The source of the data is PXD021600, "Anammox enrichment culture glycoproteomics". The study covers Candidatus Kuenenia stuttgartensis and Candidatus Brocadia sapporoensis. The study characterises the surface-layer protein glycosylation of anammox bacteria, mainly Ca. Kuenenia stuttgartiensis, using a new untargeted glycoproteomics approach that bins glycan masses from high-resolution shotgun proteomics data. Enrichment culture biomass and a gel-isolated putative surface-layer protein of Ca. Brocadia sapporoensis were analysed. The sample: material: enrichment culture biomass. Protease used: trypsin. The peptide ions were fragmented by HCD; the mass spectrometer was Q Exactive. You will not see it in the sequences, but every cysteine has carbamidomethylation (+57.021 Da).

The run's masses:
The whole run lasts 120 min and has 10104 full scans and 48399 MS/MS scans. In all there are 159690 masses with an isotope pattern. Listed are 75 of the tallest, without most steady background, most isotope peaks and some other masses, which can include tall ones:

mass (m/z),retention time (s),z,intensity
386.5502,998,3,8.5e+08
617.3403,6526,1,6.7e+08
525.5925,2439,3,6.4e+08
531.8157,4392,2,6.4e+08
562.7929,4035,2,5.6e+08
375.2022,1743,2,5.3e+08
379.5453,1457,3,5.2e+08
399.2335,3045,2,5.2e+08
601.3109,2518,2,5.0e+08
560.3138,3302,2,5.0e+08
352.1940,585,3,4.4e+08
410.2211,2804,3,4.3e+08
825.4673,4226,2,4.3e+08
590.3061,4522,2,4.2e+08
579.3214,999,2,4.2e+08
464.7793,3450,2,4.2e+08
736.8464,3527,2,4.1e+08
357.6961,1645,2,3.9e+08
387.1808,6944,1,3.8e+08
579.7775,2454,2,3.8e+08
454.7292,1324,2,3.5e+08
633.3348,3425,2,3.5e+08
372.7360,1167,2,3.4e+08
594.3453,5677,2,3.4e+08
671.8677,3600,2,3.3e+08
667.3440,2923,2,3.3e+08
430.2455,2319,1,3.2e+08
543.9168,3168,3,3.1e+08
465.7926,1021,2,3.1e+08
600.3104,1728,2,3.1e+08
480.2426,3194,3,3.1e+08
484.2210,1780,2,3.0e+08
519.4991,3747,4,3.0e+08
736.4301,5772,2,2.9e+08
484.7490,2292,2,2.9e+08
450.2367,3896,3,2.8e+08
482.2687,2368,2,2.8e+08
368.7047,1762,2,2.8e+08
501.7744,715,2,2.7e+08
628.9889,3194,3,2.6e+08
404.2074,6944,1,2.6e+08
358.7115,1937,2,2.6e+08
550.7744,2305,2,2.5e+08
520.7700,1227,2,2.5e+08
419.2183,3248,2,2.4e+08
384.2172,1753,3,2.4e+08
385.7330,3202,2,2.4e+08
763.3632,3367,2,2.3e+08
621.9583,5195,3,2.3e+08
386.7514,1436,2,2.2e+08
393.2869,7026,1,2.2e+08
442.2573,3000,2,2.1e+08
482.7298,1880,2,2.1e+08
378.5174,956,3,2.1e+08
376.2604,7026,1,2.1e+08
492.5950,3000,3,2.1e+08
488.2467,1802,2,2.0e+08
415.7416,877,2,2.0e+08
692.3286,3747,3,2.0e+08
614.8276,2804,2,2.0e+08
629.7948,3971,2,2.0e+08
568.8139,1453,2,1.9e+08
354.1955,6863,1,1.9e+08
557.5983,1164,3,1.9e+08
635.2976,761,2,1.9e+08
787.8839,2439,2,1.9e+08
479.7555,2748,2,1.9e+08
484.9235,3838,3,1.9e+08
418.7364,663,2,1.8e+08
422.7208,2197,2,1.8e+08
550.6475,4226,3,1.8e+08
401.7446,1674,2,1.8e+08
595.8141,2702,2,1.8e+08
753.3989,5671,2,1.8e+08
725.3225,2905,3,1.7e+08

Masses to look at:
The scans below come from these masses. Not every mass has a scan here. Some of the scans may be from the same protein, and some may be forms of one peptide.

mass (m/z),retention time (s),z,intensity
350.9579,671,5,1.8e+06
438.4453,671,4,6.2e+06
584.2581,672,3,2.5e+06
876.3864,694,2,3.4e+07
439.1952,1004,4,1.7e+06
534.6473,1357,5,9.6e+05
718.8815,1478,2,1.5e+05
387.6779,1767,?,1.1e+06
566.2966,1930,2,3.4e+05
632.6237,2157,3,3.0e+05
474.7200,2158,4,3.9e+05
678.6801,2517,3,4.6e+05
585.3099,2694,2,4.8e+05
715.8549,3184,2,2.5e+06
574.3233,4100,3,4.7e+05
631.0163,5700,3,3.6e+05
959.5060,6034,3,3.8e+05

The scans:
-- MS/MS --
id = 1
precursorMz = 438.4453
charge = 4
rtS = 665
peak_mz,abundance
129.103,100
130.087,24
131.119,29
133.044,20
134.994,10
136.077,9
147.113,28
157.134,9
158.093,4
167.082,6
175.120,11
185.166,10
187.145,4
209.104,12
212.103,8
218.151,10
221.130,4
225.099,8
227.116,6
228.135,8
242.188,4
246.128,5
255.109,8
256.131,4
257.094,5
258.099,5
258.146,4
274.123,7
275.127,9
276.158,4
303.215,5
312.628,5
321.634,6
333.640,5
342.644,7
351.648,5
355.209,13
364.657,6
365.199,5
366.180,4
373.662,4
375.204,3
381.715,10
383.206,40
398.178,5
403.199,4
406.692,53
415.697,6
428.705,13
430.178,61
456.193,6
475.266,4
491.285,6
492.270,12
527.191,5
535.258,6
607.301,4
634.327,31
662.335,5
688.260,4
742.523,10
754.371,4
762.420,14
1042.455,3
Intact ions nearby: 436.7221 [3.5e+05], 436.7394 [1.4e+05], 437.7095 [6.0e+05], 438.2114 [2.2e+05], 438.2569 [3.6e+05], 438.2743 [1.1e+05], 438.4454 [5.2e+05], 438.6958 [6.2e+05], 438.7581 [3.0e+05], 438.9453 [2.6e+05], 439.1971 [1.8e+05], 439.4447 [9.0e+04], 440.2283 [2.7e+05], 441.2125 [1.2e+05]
What each peak is: {"147.11": "y1 +K", "218.15": "y2 +A", "355.21": "y3 +H", "492.27": "y4 +H", "607.30": "y5 +D", "754.37": "y6 +F", "1042.46": "y8 +CQ", "274.12": "b2 +IC", "129.10": "y1-H2O", "130.09": "y1-NH3", "246.13": "a2", "133.04": "immonium C(cam)"}
Rank 1: ICPNSHCQFDHHAK
Match confidence: probable, 90%
Could also be: n/a
Protein: DZANK-type domain-containing protein (KsCSTR_06580, Q1PZT3, Kuenenia stuttgartiensis)

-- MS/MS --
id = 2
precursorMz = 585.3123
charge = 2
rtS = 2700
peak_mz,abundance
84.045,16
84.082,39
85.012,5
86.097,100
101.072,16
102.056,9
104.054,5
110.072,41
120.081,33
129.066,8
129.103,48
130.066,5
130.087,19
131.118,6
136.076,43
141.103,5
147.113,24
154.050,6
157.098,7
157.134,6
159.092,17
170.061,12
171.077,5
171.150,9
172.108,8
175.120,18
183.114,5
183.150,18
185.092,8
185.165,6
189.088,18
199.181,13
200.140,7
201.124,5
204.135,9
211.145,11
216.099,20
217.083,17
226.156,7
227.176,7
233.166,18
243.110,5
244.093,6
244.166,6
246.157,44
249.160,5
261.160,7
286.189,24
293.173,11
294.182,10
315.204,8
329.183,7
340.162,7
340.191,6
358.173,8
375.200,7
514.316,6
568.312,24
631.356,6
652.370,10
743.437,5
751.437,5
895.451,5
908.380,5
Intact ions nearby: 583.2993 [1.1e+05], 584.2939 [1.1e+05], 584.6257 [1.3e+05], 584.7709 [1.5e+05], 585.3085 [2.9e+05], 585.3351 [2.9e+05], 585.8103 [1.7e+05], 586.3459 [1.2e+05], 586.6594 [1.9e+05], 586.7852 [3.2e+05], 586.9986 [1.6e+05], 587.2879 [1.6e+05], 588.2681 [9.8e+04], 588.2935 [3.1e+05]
What each peak is: {"147.11": "y1 +K", "294.18": "y2 +F", "652.37": "y6", "751.44": "y7 +V", "217.08": "b2 +SE", "129.10": "y1-H2O", "130.09": "y1-NH3", "189.09": "a2", "84.05": "immonium E-H2O", "84.08": "immonium K-NH3", "86.10": "immonium L/I", "102.06": "immonium E", "120.08": "immonium F"}
Rank 1: SETTVSTGIFK
Match confidence: probable, 90%
Could also be: n/a
Protein: Phosphomannomutase (MANB, Q1Q013, Kuenenia stuttgartiensis)

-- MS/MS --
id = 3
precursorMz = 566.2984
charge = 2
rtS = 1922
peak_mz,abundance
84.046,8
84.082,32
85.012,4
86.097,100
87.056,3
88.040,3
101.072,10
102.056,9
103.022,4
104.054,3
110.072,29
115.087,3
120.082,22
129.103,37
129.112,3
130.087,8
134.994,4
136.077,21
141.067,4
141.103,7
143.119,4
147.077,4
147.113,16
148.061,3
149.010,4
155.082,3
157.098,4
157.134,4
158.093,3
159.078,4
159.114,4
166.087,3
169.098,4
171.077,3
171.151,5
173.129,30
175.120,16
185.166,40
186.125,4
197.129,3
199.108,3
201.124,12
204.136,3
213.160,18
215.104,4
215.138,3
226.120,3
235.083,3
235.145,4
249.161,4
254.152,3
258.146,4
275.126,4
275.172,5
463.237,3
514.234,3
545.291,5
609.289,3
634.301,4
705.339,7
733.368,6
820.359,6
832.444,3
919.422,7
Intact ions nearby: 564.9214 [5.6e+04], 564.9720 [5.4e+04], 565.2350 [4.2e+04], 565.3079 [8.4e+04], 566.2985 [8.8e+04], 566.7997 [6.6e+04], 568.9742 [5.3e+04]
What each peak is: {"147.11": "y1 +K", "204.14": "y2 +G", "275.17": "y3 +A", "463.24": "y5 +GM", "634.30": "y7 +GN", "705.34": "y8 +A", "820.36": "y9 +D", "919.42": "y10 +V", "213.16": "b2 +IV", "129.10": "y1-H2O", "130.09": "y1-NH3", "186.13": "y2-H2O", "258.15": "y3-NH3", "185.17": "a2", "84.08": "immonium K-NH3", "86.10": "immonium L/I", "87.06": "immonium N", "88.04": "immonium D", "104.05": "immonium M"}
Rank 1: IVVDAGNGMAGK
Match confidence: confident, 99%
Could also be: n/a
Protein: Phosphomannomutase (MANB, Q1Q013, Kuenenia stuttgartiensis)

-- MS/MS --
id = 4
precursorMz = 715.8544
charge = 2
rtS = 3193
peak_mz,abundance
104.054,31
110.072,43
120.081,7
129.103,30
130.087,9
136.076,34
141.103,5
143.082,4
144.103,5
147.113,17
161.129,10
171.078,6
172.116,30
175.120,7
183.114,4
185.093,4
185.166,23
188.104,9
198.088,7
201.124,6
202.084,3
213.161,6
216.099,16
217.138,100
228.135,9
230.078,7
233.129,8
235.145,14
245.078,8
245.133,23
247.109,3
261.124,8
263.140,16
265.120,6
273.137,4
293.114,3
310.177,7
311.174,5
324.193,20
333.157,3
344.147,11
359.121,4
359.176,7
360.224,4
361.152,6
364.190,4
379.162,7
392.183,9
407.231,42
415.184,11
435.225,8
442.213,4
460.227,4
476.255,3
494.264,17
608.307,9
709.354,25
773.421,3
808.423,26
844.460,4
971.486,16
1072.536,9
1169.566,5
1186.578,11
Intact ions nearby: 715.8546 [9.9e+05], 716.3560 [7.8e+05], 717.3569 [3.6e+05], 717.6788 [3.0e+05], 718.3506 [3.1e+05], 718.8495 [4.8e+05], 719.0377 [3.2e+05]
What each peak is: {"147.11": "y1 +K", "310.18": "y2 +Y", "407.23": "y3 +P", "494.26": "y4 +S", "608.31": "y5 +N", "709.35": "y6 +T", "808.42": "y7 +V", "971.49": "y8 +Y", "1072.54": "y9 +T", "1186.58": "y10 +N", "245.13": "b2 +ML", "359.18": "b3 +N", "460.23": "b4 +T", "129.10": "y1-H2O", "130.09": "y1-NH3", "476.26": "y4-H2O", "442.21": "b4-H2O", "217.14": "a2", "183.11": "internal VT-H2O", "185.09": "internal SP", "188.10": "internal NT-CO", "198.09": "internal NT-H2O", "201.12": "internal VT", "202.08": "internal NS", "216.10": "internal NT", "228.14": "internal LN", "233.13": "internal PY-CO", "235.15": "internal YV-CO", "247.11": "internal TY-H2O", "261.12": "internal PY", "263.14": "internal YV", "265.12": "internal TY", "361.15": "internal NTY-H2O", "364.19": "internal TYV", "379.16": "internal NTY", "104.05": "immonium M", "136.08": "immonium Y"}
Rank 1: MLNTYVTNSPYK
Match confidence: confident, 99%
Could also be: n/a
Protein: ferredoxin:thioredoxin reductase (KsCSTR_02880, Q1PY24, Kuenenia stuttgartiensis)

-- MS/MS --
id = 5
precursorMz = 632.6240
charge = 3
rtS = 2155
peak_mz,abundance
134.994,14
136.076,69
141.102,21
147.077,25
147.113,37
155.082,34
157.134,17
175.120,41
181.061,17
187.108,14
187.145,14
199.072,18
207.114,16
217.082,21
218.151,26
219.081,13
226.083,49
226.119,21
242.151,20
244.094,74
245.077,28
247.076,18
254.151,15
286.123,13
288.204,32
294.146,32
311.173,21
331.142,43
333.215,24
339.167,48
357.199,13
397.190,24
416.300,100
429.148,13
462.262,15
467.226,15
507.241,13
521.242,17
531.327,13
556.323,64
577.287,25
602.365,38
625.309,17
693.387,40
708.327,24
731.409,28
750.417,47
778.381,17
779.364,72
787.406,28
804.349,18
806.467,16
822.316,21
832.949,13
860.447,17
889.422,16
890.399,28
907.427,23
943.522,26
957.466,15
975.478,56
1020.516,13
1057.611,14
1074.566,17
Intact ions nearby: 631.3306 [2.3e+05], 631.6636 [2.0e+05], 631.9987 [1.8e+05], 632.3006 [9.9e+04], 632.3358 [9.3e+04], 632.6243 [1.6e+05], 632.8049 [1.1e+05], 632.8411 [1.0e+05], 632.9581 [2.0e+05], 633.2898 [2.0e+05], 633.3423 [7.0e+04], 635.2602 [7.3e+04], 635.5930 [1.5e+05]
What each peak is: {"147.11": "y1 +K", "416.30": "y3 +IR", "531.33": "y4 +D", "602.37": "y5 +A", "731.41": "y6 +E", "860.45": "y7 +E", "975.48": "y8 +D", "247.08": "b2 +MD", "822.32": "b7", "357.20": "y6-H2O^2", "957.47": "y8-H2O", "219.08": "a2"}
Rank 1: MDNKDSMVDEEADIRK
Match confidence: confident, 99%
Could also be: n/a
Protein: ferredoxin:thioredoxin reductase (KsCSTR_02880, Q1PY24, Kuenenia stuttgartiensis)

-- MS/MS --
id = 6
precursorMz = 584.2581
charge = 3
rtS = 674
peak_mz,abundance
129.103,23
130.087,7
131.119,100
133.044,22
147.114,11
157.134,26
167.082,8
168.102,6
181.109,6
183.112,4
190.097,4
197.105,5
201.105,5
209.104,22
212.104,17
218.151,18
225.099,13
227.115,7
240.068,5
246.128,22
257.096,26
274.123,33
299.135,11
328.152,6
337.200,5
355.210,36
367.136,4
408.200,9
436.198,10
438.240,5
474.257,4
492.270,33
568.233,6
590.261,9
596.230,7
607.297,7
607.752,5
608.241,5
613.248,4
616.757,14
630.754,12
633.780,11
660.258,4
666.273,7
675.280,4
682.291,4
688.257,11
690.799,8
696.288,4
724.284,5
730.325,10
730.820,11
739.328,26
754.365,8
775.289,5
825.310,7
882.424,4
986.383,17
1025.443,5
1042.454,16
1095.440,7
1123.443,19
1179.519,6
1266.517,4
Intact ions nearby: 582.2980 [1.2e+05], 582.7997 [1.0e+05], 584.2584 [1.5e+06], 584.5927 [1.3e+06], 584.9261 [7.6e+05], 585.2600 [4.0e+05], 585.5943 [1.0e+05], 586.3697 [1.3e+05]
The same neutral mass as scan 1, in a different charge state and at about the same time. The peaks in common include scan 1's b2, y1, y2, y3, y4, y5, y6 and y8.
What each peak is: {"147.11": "y1 +K", "218.15": "y2 +A", "355.21": "y3 +H", "492.27": "y4 +H", "607.30": "y5 +D", "754.37": "y6 +F", "882.42": "y7 +Q", "1042.45": "y8 +C", "1179.52": "y9 +H", "590.26": "y9^2", "633.78": "y10^2 +S", "690.80": "y11^2 +N", "739.33": "y12^2 +P", "274.12": "b2 +IC", "129.10": "y1-H2O", "130.09": "y1-NH3", "337.20": "y3-H2O", "474.26": "y4-H2O", "682.29": "y11-NH3^2", "730.33": "y12-H2O^2", "730.82": "y12-NH3^2", "246.13": "a2", "299.14": "internal PNS", "436.20": "internal PNSH", "596.23": "internal PNSHC", "724.28": "internal PNSHCQ", "133.04": "immonium C(cam)"}
Rank 1: ICPNSHCQFDHHAK
Match confidence: confident, 99%
Could also be: n/a
Protein: DZANK-type domain-containing protein (KsCSTR_06580, Q1PZT3, Kuenenia stuttgartiensis)

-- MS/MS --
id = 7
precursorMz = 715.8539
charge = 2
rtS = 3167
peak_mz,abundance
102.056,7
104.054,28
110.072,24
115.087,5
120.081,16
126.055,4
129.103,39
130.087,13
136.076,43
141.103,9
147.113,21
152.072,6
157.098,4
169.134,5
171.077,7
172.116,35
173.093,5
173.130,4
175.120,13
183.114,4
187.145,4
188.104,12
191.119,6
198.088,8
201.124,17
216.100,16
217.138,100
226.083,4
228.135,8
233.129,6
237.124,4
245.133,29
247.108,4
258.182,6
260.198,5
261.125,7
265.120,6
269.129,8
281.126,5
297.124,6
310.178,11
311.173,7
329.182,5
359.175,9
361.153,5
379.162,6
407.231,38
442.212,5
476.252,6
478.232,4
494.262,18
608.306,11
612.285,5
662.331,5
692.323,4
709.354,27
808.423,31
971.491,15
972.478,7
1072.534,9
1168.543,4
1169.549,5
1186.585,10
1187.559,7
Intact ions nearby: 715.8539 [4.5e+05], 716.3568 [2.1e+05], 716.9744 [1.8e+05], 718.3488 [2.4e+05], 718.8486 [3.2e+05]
Same precursor as scan 4 and at about the same time. Recurring here: that scan's y3, y4, y5, y6, y7, y8, y9 and y10.
What each peak is: {"147.11": "y1 +K", "310.18": "y2 +Y", "407.23": "y3 +P", "494.26": "y4 +S", "608.31": "y5 +N", "709.35": "y6 +T", "808.42": "y7 +V", "971.49": "y8 +Y", "1072.53": "y9 +T", "1186.59": "y10 +N", "245.13": "b2 +ML", "359.18": "b3 +N", "129.10": "y1-H2O", "130.09": "y1-NH3", "476.25": "y4-H2O", "692.32": "y6-NH3", "1169.55": "y10-NH3", "442.21": "b4-H2O", "217.14": "a2", "173.13": "internal VT-CO", "183.11": "internal VT-H2O", "188.10": "internal NT-CO", "198.09": "internal NT-H2O", "201.12": "internal VT", "216.10": "internal NT", "228.14": "internal LN", "233.13": "internal PY-CO", "237.12": "internal TY-CO", "247.11": "internal TY-H2O", "261.13": "internal PY", "265.12": "internal TY", "311.17": "internal LNT-H2O", "329.18": "internal LNT", "361.15": "internal NTY-H2O", "379.16": "internal NTY", "478.23": "internal NTYV", "104.05": "immonium M", "136.08": "immonium Y"}
Rank 1: MLNTYVTNSPYK
Match confidence: confident, 99%
Could also be: n/a
Protein: ferredoxin:thioredoxin reductase (KsCSTR_02880, Q1PY24, Kuenenia stuttgartiensis)

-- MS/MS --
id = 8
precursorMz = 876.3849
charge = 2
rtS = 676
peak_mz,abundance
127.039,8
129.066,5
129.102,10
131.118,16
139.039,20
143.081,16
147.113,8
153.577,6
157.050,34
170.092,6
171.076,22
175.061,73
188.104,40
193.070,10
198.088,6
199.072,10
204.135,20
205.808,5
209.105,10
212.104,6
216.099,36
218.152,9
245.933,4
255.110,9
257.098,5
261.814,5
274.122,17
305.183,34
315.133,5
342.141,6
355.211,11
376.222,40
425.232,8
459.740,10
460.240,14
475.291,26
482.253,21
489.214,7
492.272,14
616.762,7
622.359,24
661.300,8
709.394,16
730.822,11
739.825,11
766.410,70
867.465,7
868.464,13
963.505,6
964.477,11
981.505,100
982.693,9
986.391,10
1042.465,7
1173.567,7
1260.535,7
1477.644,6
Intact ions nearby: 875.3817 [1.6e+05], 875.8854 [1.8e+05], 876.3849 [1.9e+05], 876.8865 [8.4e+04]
What each peak is: {"147.11": "y1 +K", "218.15": "y2 +A", "355.21": "y3 +H", "492.27": "y4 +H", "1042.47": "y8", "1477.64": "y12", "274.12": "b2 +IC", "129.10": "y1-H2O", "730.82": "y12-NH3^2"}
Rank 1: ICPNSHCQFDHHAK picked at isotope +1
Match confidence: probable, 90%
Could also be: n/a
Protein: DZANK-type domain-containing protein (KsCSTR_06580, Q1PZT3, Kuenenia stuttgartiensis)

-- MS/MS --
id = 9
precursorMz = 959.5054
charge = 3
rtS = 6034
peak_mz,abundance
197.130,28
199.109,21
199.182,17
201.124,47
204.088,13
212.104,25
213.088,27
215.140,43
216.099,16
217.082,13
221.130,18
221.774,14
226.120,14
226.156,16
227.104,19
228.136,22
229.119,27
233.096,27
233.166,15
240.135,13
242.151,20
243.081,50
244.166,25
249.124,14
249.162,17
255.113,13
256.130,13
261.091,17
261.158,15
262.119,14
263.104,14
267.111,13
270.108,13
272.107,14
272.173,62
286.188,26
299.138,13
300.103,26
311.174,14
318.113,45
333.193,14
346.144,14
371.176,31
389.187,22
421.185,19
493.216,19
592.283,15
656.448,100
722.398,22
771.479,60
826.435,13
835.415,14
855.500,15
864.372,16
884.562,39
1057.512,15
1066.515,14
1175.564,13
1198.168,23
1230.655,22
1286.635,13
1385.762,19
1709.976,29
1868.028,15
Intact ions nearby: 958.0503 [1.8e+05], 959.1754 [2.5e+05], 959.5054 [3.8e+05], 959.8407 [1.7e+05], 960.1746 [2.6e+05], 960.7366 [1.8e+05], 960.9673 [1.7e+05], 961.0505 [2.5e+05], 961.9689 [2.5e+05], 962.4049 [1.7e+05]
What each peak is: no assignments
Rank 1: unassigned

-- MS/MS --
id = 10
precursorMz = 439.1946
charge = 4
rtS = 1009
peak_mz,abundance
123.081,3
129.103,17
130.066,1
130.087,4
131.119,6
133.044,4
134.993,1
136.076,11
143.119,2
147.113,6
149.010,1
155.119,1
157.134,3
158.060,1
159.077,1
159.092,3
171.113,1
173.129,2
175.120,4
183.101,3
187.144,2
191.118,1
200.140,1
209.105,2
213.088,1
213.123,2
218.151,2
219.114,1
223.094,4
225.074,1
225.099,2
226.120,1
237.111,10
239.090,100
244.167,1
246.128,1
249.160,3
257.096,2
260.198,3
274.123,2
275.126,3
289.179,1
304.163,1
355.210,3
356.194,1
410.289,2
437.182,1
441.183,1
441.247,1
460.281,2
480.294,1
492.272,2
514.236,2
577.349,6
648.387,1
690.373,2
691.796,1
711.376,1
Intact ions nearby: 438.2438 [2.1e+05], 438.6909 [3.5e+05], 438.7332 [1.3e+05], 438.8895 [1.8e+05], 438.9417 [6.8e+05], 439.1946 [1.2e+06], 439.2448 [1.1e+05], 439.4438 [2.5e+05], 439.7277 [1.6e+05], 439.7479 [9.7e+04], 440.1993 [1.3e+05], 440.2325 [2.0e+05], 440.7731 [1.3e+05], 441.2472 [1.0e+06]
What each peak is: {"147.11": "y1 +K", "218.15": "y2 +A", "355.21": "y3 +H", "492.27": "y4 +H", "274.12": "b2 +IC", "129.10": "y1-H2O", "130.09": "y1-NH3", "200.14": "y2-H2O", "246.13": "a2", "133.04": "immonium C(cam)"}
Rank 1: ICPN(+0.98)SHCQFDHHAK picked at isotope +2
Match confidence: possible, 50%
Could also be: ICPNSHCQ(+0.98)FDHHAK picked at isotope +2 - unlikely, 15%; ICPNSHCQFDHHAK picked at isotope +3 - unlikely, 5%; something else - unlikely, 30%
Deamidation and a 13C precursor both add about 1 Da.
Protein: DZANK-type domain-containing protein (KsCSTR_06580, Q1PZT3, Kuenenia stuttgartiensis), if the peptide is right

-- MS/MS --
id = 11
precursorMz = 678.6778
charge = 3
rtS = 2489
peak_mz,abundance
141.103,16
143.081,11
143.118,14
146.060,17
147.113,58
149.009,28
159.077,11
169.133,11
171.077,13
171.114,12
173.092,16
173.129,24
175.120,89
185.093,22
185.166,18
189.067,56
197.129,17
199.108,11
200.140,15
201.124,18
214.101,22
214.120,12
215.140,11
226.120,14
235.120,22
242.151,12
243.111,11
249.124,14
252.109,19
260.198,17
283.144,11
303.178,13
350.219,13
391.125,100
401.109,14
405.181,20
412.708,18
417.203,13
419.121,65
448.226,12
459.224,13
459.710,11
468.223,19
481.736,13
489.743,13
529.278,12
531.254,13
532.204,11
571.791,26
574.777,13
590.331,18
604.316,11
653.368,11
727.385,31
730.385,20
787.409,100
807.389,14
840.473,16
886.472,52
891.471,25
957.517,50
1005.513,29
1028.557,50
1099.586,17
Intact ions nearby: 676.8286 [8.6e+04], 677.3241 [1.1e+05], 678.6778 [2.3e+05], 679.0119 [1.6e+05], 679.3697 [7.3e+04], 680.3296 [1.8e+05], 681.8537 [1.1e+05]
What each peak is: {"175.12": "y1 +R", "303.18": "y2 +Q", "730.39": "y6", "787.41": "y7 +G", "886.47": "y8 +V", "957.52": "y9 +A", "1028.56": "y10 +A", "1099.59": "y11 +A", "468.22": "b4", "807.39": "b8", "574.78": "b12^2", "459.22": "b9-H2O^2", "459.71": "b9-NH3^2", "214.12": "internal AAA", "226.12": "internal GPA", "242.15": "internal AAV", "283.14": "internal PAN"}
Rank 1: DSHKGPANQAAAVGNELAQR
Match confidence: confident, 99%
Could also be: n/a
Protein: Porphobilinogen deaminase (HemC, Q1Q7D2, Kuenenia stuttgartiensis)

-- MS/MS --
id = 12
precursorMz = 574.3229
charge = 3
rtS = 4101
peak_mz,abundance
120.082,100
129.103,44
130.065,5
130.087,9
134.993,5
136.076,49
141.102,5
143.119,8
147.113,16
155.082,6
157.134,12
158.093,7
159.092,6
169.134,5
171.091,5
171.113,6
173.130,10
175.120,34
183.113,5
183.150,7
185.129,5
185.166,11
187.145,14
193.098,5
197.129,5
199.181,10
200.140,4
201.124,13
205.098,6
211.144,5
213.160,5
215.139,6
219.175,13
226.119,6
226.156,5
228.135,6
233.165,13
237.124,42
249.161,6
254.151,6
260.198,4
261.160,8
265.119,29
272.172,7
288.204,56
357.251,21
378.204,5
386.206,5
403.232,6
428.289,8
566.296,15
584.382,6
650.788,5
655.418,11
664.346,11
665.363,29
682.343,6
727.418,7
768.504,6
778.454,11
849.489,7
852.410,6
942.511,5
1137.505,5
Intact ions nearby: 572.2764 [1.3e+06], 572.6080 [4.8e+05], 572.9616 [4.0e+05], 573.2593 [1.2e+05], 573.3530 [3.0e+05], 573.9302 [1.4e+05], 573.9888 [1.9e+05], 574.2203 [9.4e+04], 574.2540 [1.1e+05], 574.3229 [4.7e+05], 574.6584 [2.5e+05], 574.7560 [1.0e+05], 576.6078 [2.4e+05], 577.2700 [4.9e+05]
What each peak is: {"175.12": "y1 +R", "288.20": "y2 +L", "403.23": "y3 +D", "566.30": "y4 +Y", "665.36": "y5 +V", "778.45": "y6 +I", "849.49": "y7 +A", "261.16": "b2 +FL", "942.51": "b9", "158.09": "y1-NH3", "386.21": "y3-NH3", "233.17": "a2", "155.08": "internal PG", "157.13": "internal AI-CO", "185.13": "internal AI", "185.17": "internal IV-CO", "213.16": "internal IV", "226.12": "internal PGA", "120.08": "immonium F", "136.08": "immonium Y"}
Rank 1: FLKQEPGAAIVYDLR picked at isotope +1
Match confidence: confident, 99%
Could also be: n/a
Protein: Phosphomannomutase (MANB, Q1Q013, Kuenenia stuttgartiensis)

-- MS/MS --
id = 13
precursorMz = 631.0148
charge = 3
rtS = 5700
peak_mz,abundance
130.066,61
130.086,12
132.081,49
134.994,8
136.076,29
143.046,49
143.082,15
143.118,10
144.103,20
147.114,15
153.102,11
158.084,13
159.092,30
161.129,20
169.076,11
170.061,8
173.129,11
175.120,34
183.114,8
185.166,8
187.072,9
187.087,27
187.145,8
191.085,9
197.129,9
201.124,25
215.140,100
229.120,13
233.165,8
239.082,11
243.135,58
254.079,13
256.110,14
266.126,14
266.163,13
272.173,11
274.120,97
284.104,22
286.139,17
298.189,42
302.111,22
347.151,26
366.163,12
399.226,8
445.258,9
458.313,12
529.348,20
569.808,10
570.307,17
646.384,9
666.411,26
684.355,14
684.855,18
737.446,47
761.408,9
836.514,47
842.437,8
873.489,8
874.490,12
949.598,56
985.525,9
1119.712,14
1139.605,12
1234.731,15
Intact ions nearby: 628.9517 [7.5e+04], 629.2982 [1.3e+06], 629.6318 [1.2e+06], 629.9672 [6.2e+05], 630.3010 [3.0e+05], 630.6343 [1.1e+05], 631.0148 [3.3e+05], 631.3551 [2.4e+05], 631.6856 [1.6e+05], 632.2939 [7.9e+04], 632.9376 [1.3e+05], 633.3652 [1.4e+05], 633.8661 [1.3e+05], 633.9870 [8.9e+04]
What each peak is: {"175.12": "y1 +R", "458.31": "y4 +GLI", "529.35": "y5 +A", "666.41": "y6 +H", "737.45": "y7 +A", "836.51": "y8 +V", "949.60": "y9 +I", "1119.71": "y11 +GI", "1234.73": "y12 +D", "243.14": "b2 +LE", "215.14": "a2", "266.13": "internal HAG", "286.14": "internal LDG", "399.23": "internal LDGI"}
Rank 1: LEADDLDGIIVAHAGLIR
Match confidence: confident, 99%
Could also be: n/a
Protein: Porphobilinogen deaminase (HemC, Q1Q7D2, Kuenenia stuttgartiensis)

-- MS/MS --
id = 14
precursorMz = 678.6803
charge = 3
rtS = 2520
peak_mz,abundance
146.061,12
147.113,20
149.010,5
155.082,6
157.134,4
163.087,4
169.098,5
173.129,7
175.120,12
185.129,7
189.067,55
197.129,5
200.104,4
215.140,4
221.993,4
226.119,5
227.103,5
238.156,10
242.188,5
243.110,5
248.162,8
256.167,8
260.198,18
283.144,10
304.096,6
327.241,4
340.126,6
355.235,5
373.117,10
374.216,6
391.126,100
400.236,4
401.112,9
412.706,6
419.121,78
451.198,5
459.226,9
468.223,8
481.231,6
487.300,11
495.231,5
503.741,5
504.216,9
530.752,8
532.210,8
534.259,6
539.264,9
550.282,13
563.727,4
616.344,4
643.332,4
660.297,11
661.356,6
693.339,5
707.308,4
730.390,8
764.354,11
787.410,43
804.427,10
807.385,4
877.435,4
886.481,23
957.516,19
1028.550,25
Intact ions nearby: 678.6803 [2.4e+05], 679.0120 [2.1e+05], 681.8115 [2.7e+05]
The same precursor as scan 11. Shared peaks include that scan's b4, b8, y1, y6, y7, y8, y9 and y10.
What each peak is: {"175.12": "y1 +R", "374.22": "y3 +AQ", "487.30": "y4 +L", "616.34": "y5 +E", "730.39": "y6 +N", "787.41": "y7 +G", "886.48": "y8 +V", "957.52": "y9 +A", "1028.55": "y10 +A", "340.13": "b3 +DSH", "468.22": "b4 +K", "693.34": "b7 +GPA", "807.39": "b8 +N", "503.74": "b10^2 +QA", "539.26": "b11^2 +A", "451.20": "b4-NH3", "495.23": "b10-NH3^2", "530.75": "b11-NH3^2", "226.12": "internal GPA"}
Rank 1: DSHKGPANQAAAVGNELAQR
Match confidence: confident, 99%
Could also be: n/a
Protein: Porphobilinogen deaminase (HemC, Q1Q7D2, Kuenenia stuttgartiensis)

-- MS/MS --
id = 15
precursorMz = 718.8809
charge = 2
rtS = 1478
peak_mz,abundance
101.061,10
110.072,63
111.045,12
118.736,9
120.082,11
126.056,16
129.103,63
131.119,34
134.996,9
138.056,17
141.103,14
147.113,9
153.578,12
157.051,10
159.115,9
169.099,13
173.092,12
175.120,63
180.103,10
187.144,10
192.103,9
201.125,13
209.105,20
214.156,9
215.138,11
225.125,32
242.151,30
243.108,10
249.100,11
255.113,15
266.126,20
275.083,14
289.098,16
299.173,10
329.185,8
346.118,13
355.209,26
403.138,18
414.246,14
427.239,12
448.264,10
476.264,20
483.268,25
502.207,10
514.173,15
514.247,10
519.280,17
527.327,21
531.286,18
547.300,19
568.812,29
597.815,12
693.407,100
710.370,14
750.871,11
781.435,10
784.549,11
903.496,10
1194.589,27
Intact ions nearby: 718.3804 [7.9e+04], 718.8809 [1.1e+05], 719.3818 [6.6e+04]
What each peak is: {"147.11": "y1 +K", "355.21": "y3 +HA", "483.27": "y5 +GA", "693.41": "y7 +PI", "597.82": "y12^2", "242.15": "b2 +LQ", "299.17": "b3 +G", "129.10": "y1-H2O", "201.13": "y2-NH3", "903.50": "y9-NH3", "225.13": "b2-NH3", "214.16": "a2", "243.11": "internal QGG", "266.13": "internal GAH", "275.08": "internal GGC", "346.12": "internal GCQ", "403.14": "internal QGGC", "476.26": "internal PIGAH", "547.30": "internal PIGAHA", "110.07": "immonium H"}
Rank 1: LQGGCQVPIGAHAK picked at isotope +1
Match confidence: probable, 85%
Could also be: something else - unlikely, 15%
Protein: Porphobilinogen deaminase (HemC, Q1Q7D2, Kuenenia stuttgartiensis)

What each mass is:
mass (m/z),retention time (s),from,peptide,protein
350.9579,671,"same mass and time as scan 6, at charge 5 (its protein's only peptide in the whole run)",ICPNSHCQFDHHAK,DZANK-type domain-containing protein (Q1PZT3) (rests on one peptide)
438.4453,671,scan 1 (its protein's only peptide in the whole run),ICPNSHCQFDHHAK,DZANK-type domain-containing protein (Q1PZT3) (rests on one peptide)
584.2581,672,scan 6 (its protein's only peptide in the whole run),ICPNSHCQFDHHAK,DZANK-type domain-containing protein (Q1PZT3) (rests on one peptide)
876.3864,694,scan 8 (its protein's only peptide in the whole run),ICPNSHCQFDHHAK picked at isotope +1,DZANK-type domain-containing protein (Q1PZT3) (rests on one peptide)
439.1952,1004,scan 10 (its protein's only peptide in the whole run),ICPN(+0.98)SHCQFDHHAK picked at isotope +2 (uncertain),"DZANK-type domain-containing protein (Q1PZT3), if the peptide is right (rests on one peptide)"
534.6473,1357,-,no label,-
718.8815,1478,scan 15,LQGGCQVPIGAHAK picked at isotope +1,HemC
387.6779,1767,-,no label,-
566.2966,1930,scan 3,IVVDAGNGMAGK,MANB
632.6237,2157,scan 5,MDNKDSMVDEEADIRK,ferredoxin:thioredoxin reductase (Q1PY24)
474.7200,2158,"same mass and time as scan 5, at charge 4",MDNKDSMVDEEADIRK,ferredoxin:thioredoxin reductase (Q1PY24)
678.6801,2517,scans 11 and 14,DSHKGPANQAAAVGNELAQR,HemC
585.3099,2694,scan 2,SETTVSTGIFK,MANB
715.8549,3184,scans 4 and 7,MLNTYVTNSPYK,ferredoxin:thioredoxin reductase (Q1PY24)
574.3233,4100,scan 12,FLKQEPGAAIVYDLR picked at isotope +1,MANB
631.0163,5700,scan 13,LEADDLDGIIVAHAGLIR,HemC
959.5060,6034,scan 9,no label,-

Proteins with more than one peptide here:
- Scans 2, 3 and 12: 3 peptides of Phosphomannomutase (MANB, Q1Q013, Kuenenia stuttgartiensis). These scans cover residues 51-61, 227-238 and 323-337 of its 502 residues.
- Scans 4, 5 and 7: 2 peptides of ferredoxin:thioredoxin reductase (KsCSTR_02880, Q1PY24, Kuenenia stuttgartiensis). These scans cover residues 1-28 of its 96 residues.
- Scans 11, 13, 14 and 15: 3 peptides of Porphobilinogen deaminase (HemC, Q1Q7D2, Kuenenia stuttgartiensis). These scans cover residues 163-180, 242-255 and 278-297 of its 319 residues.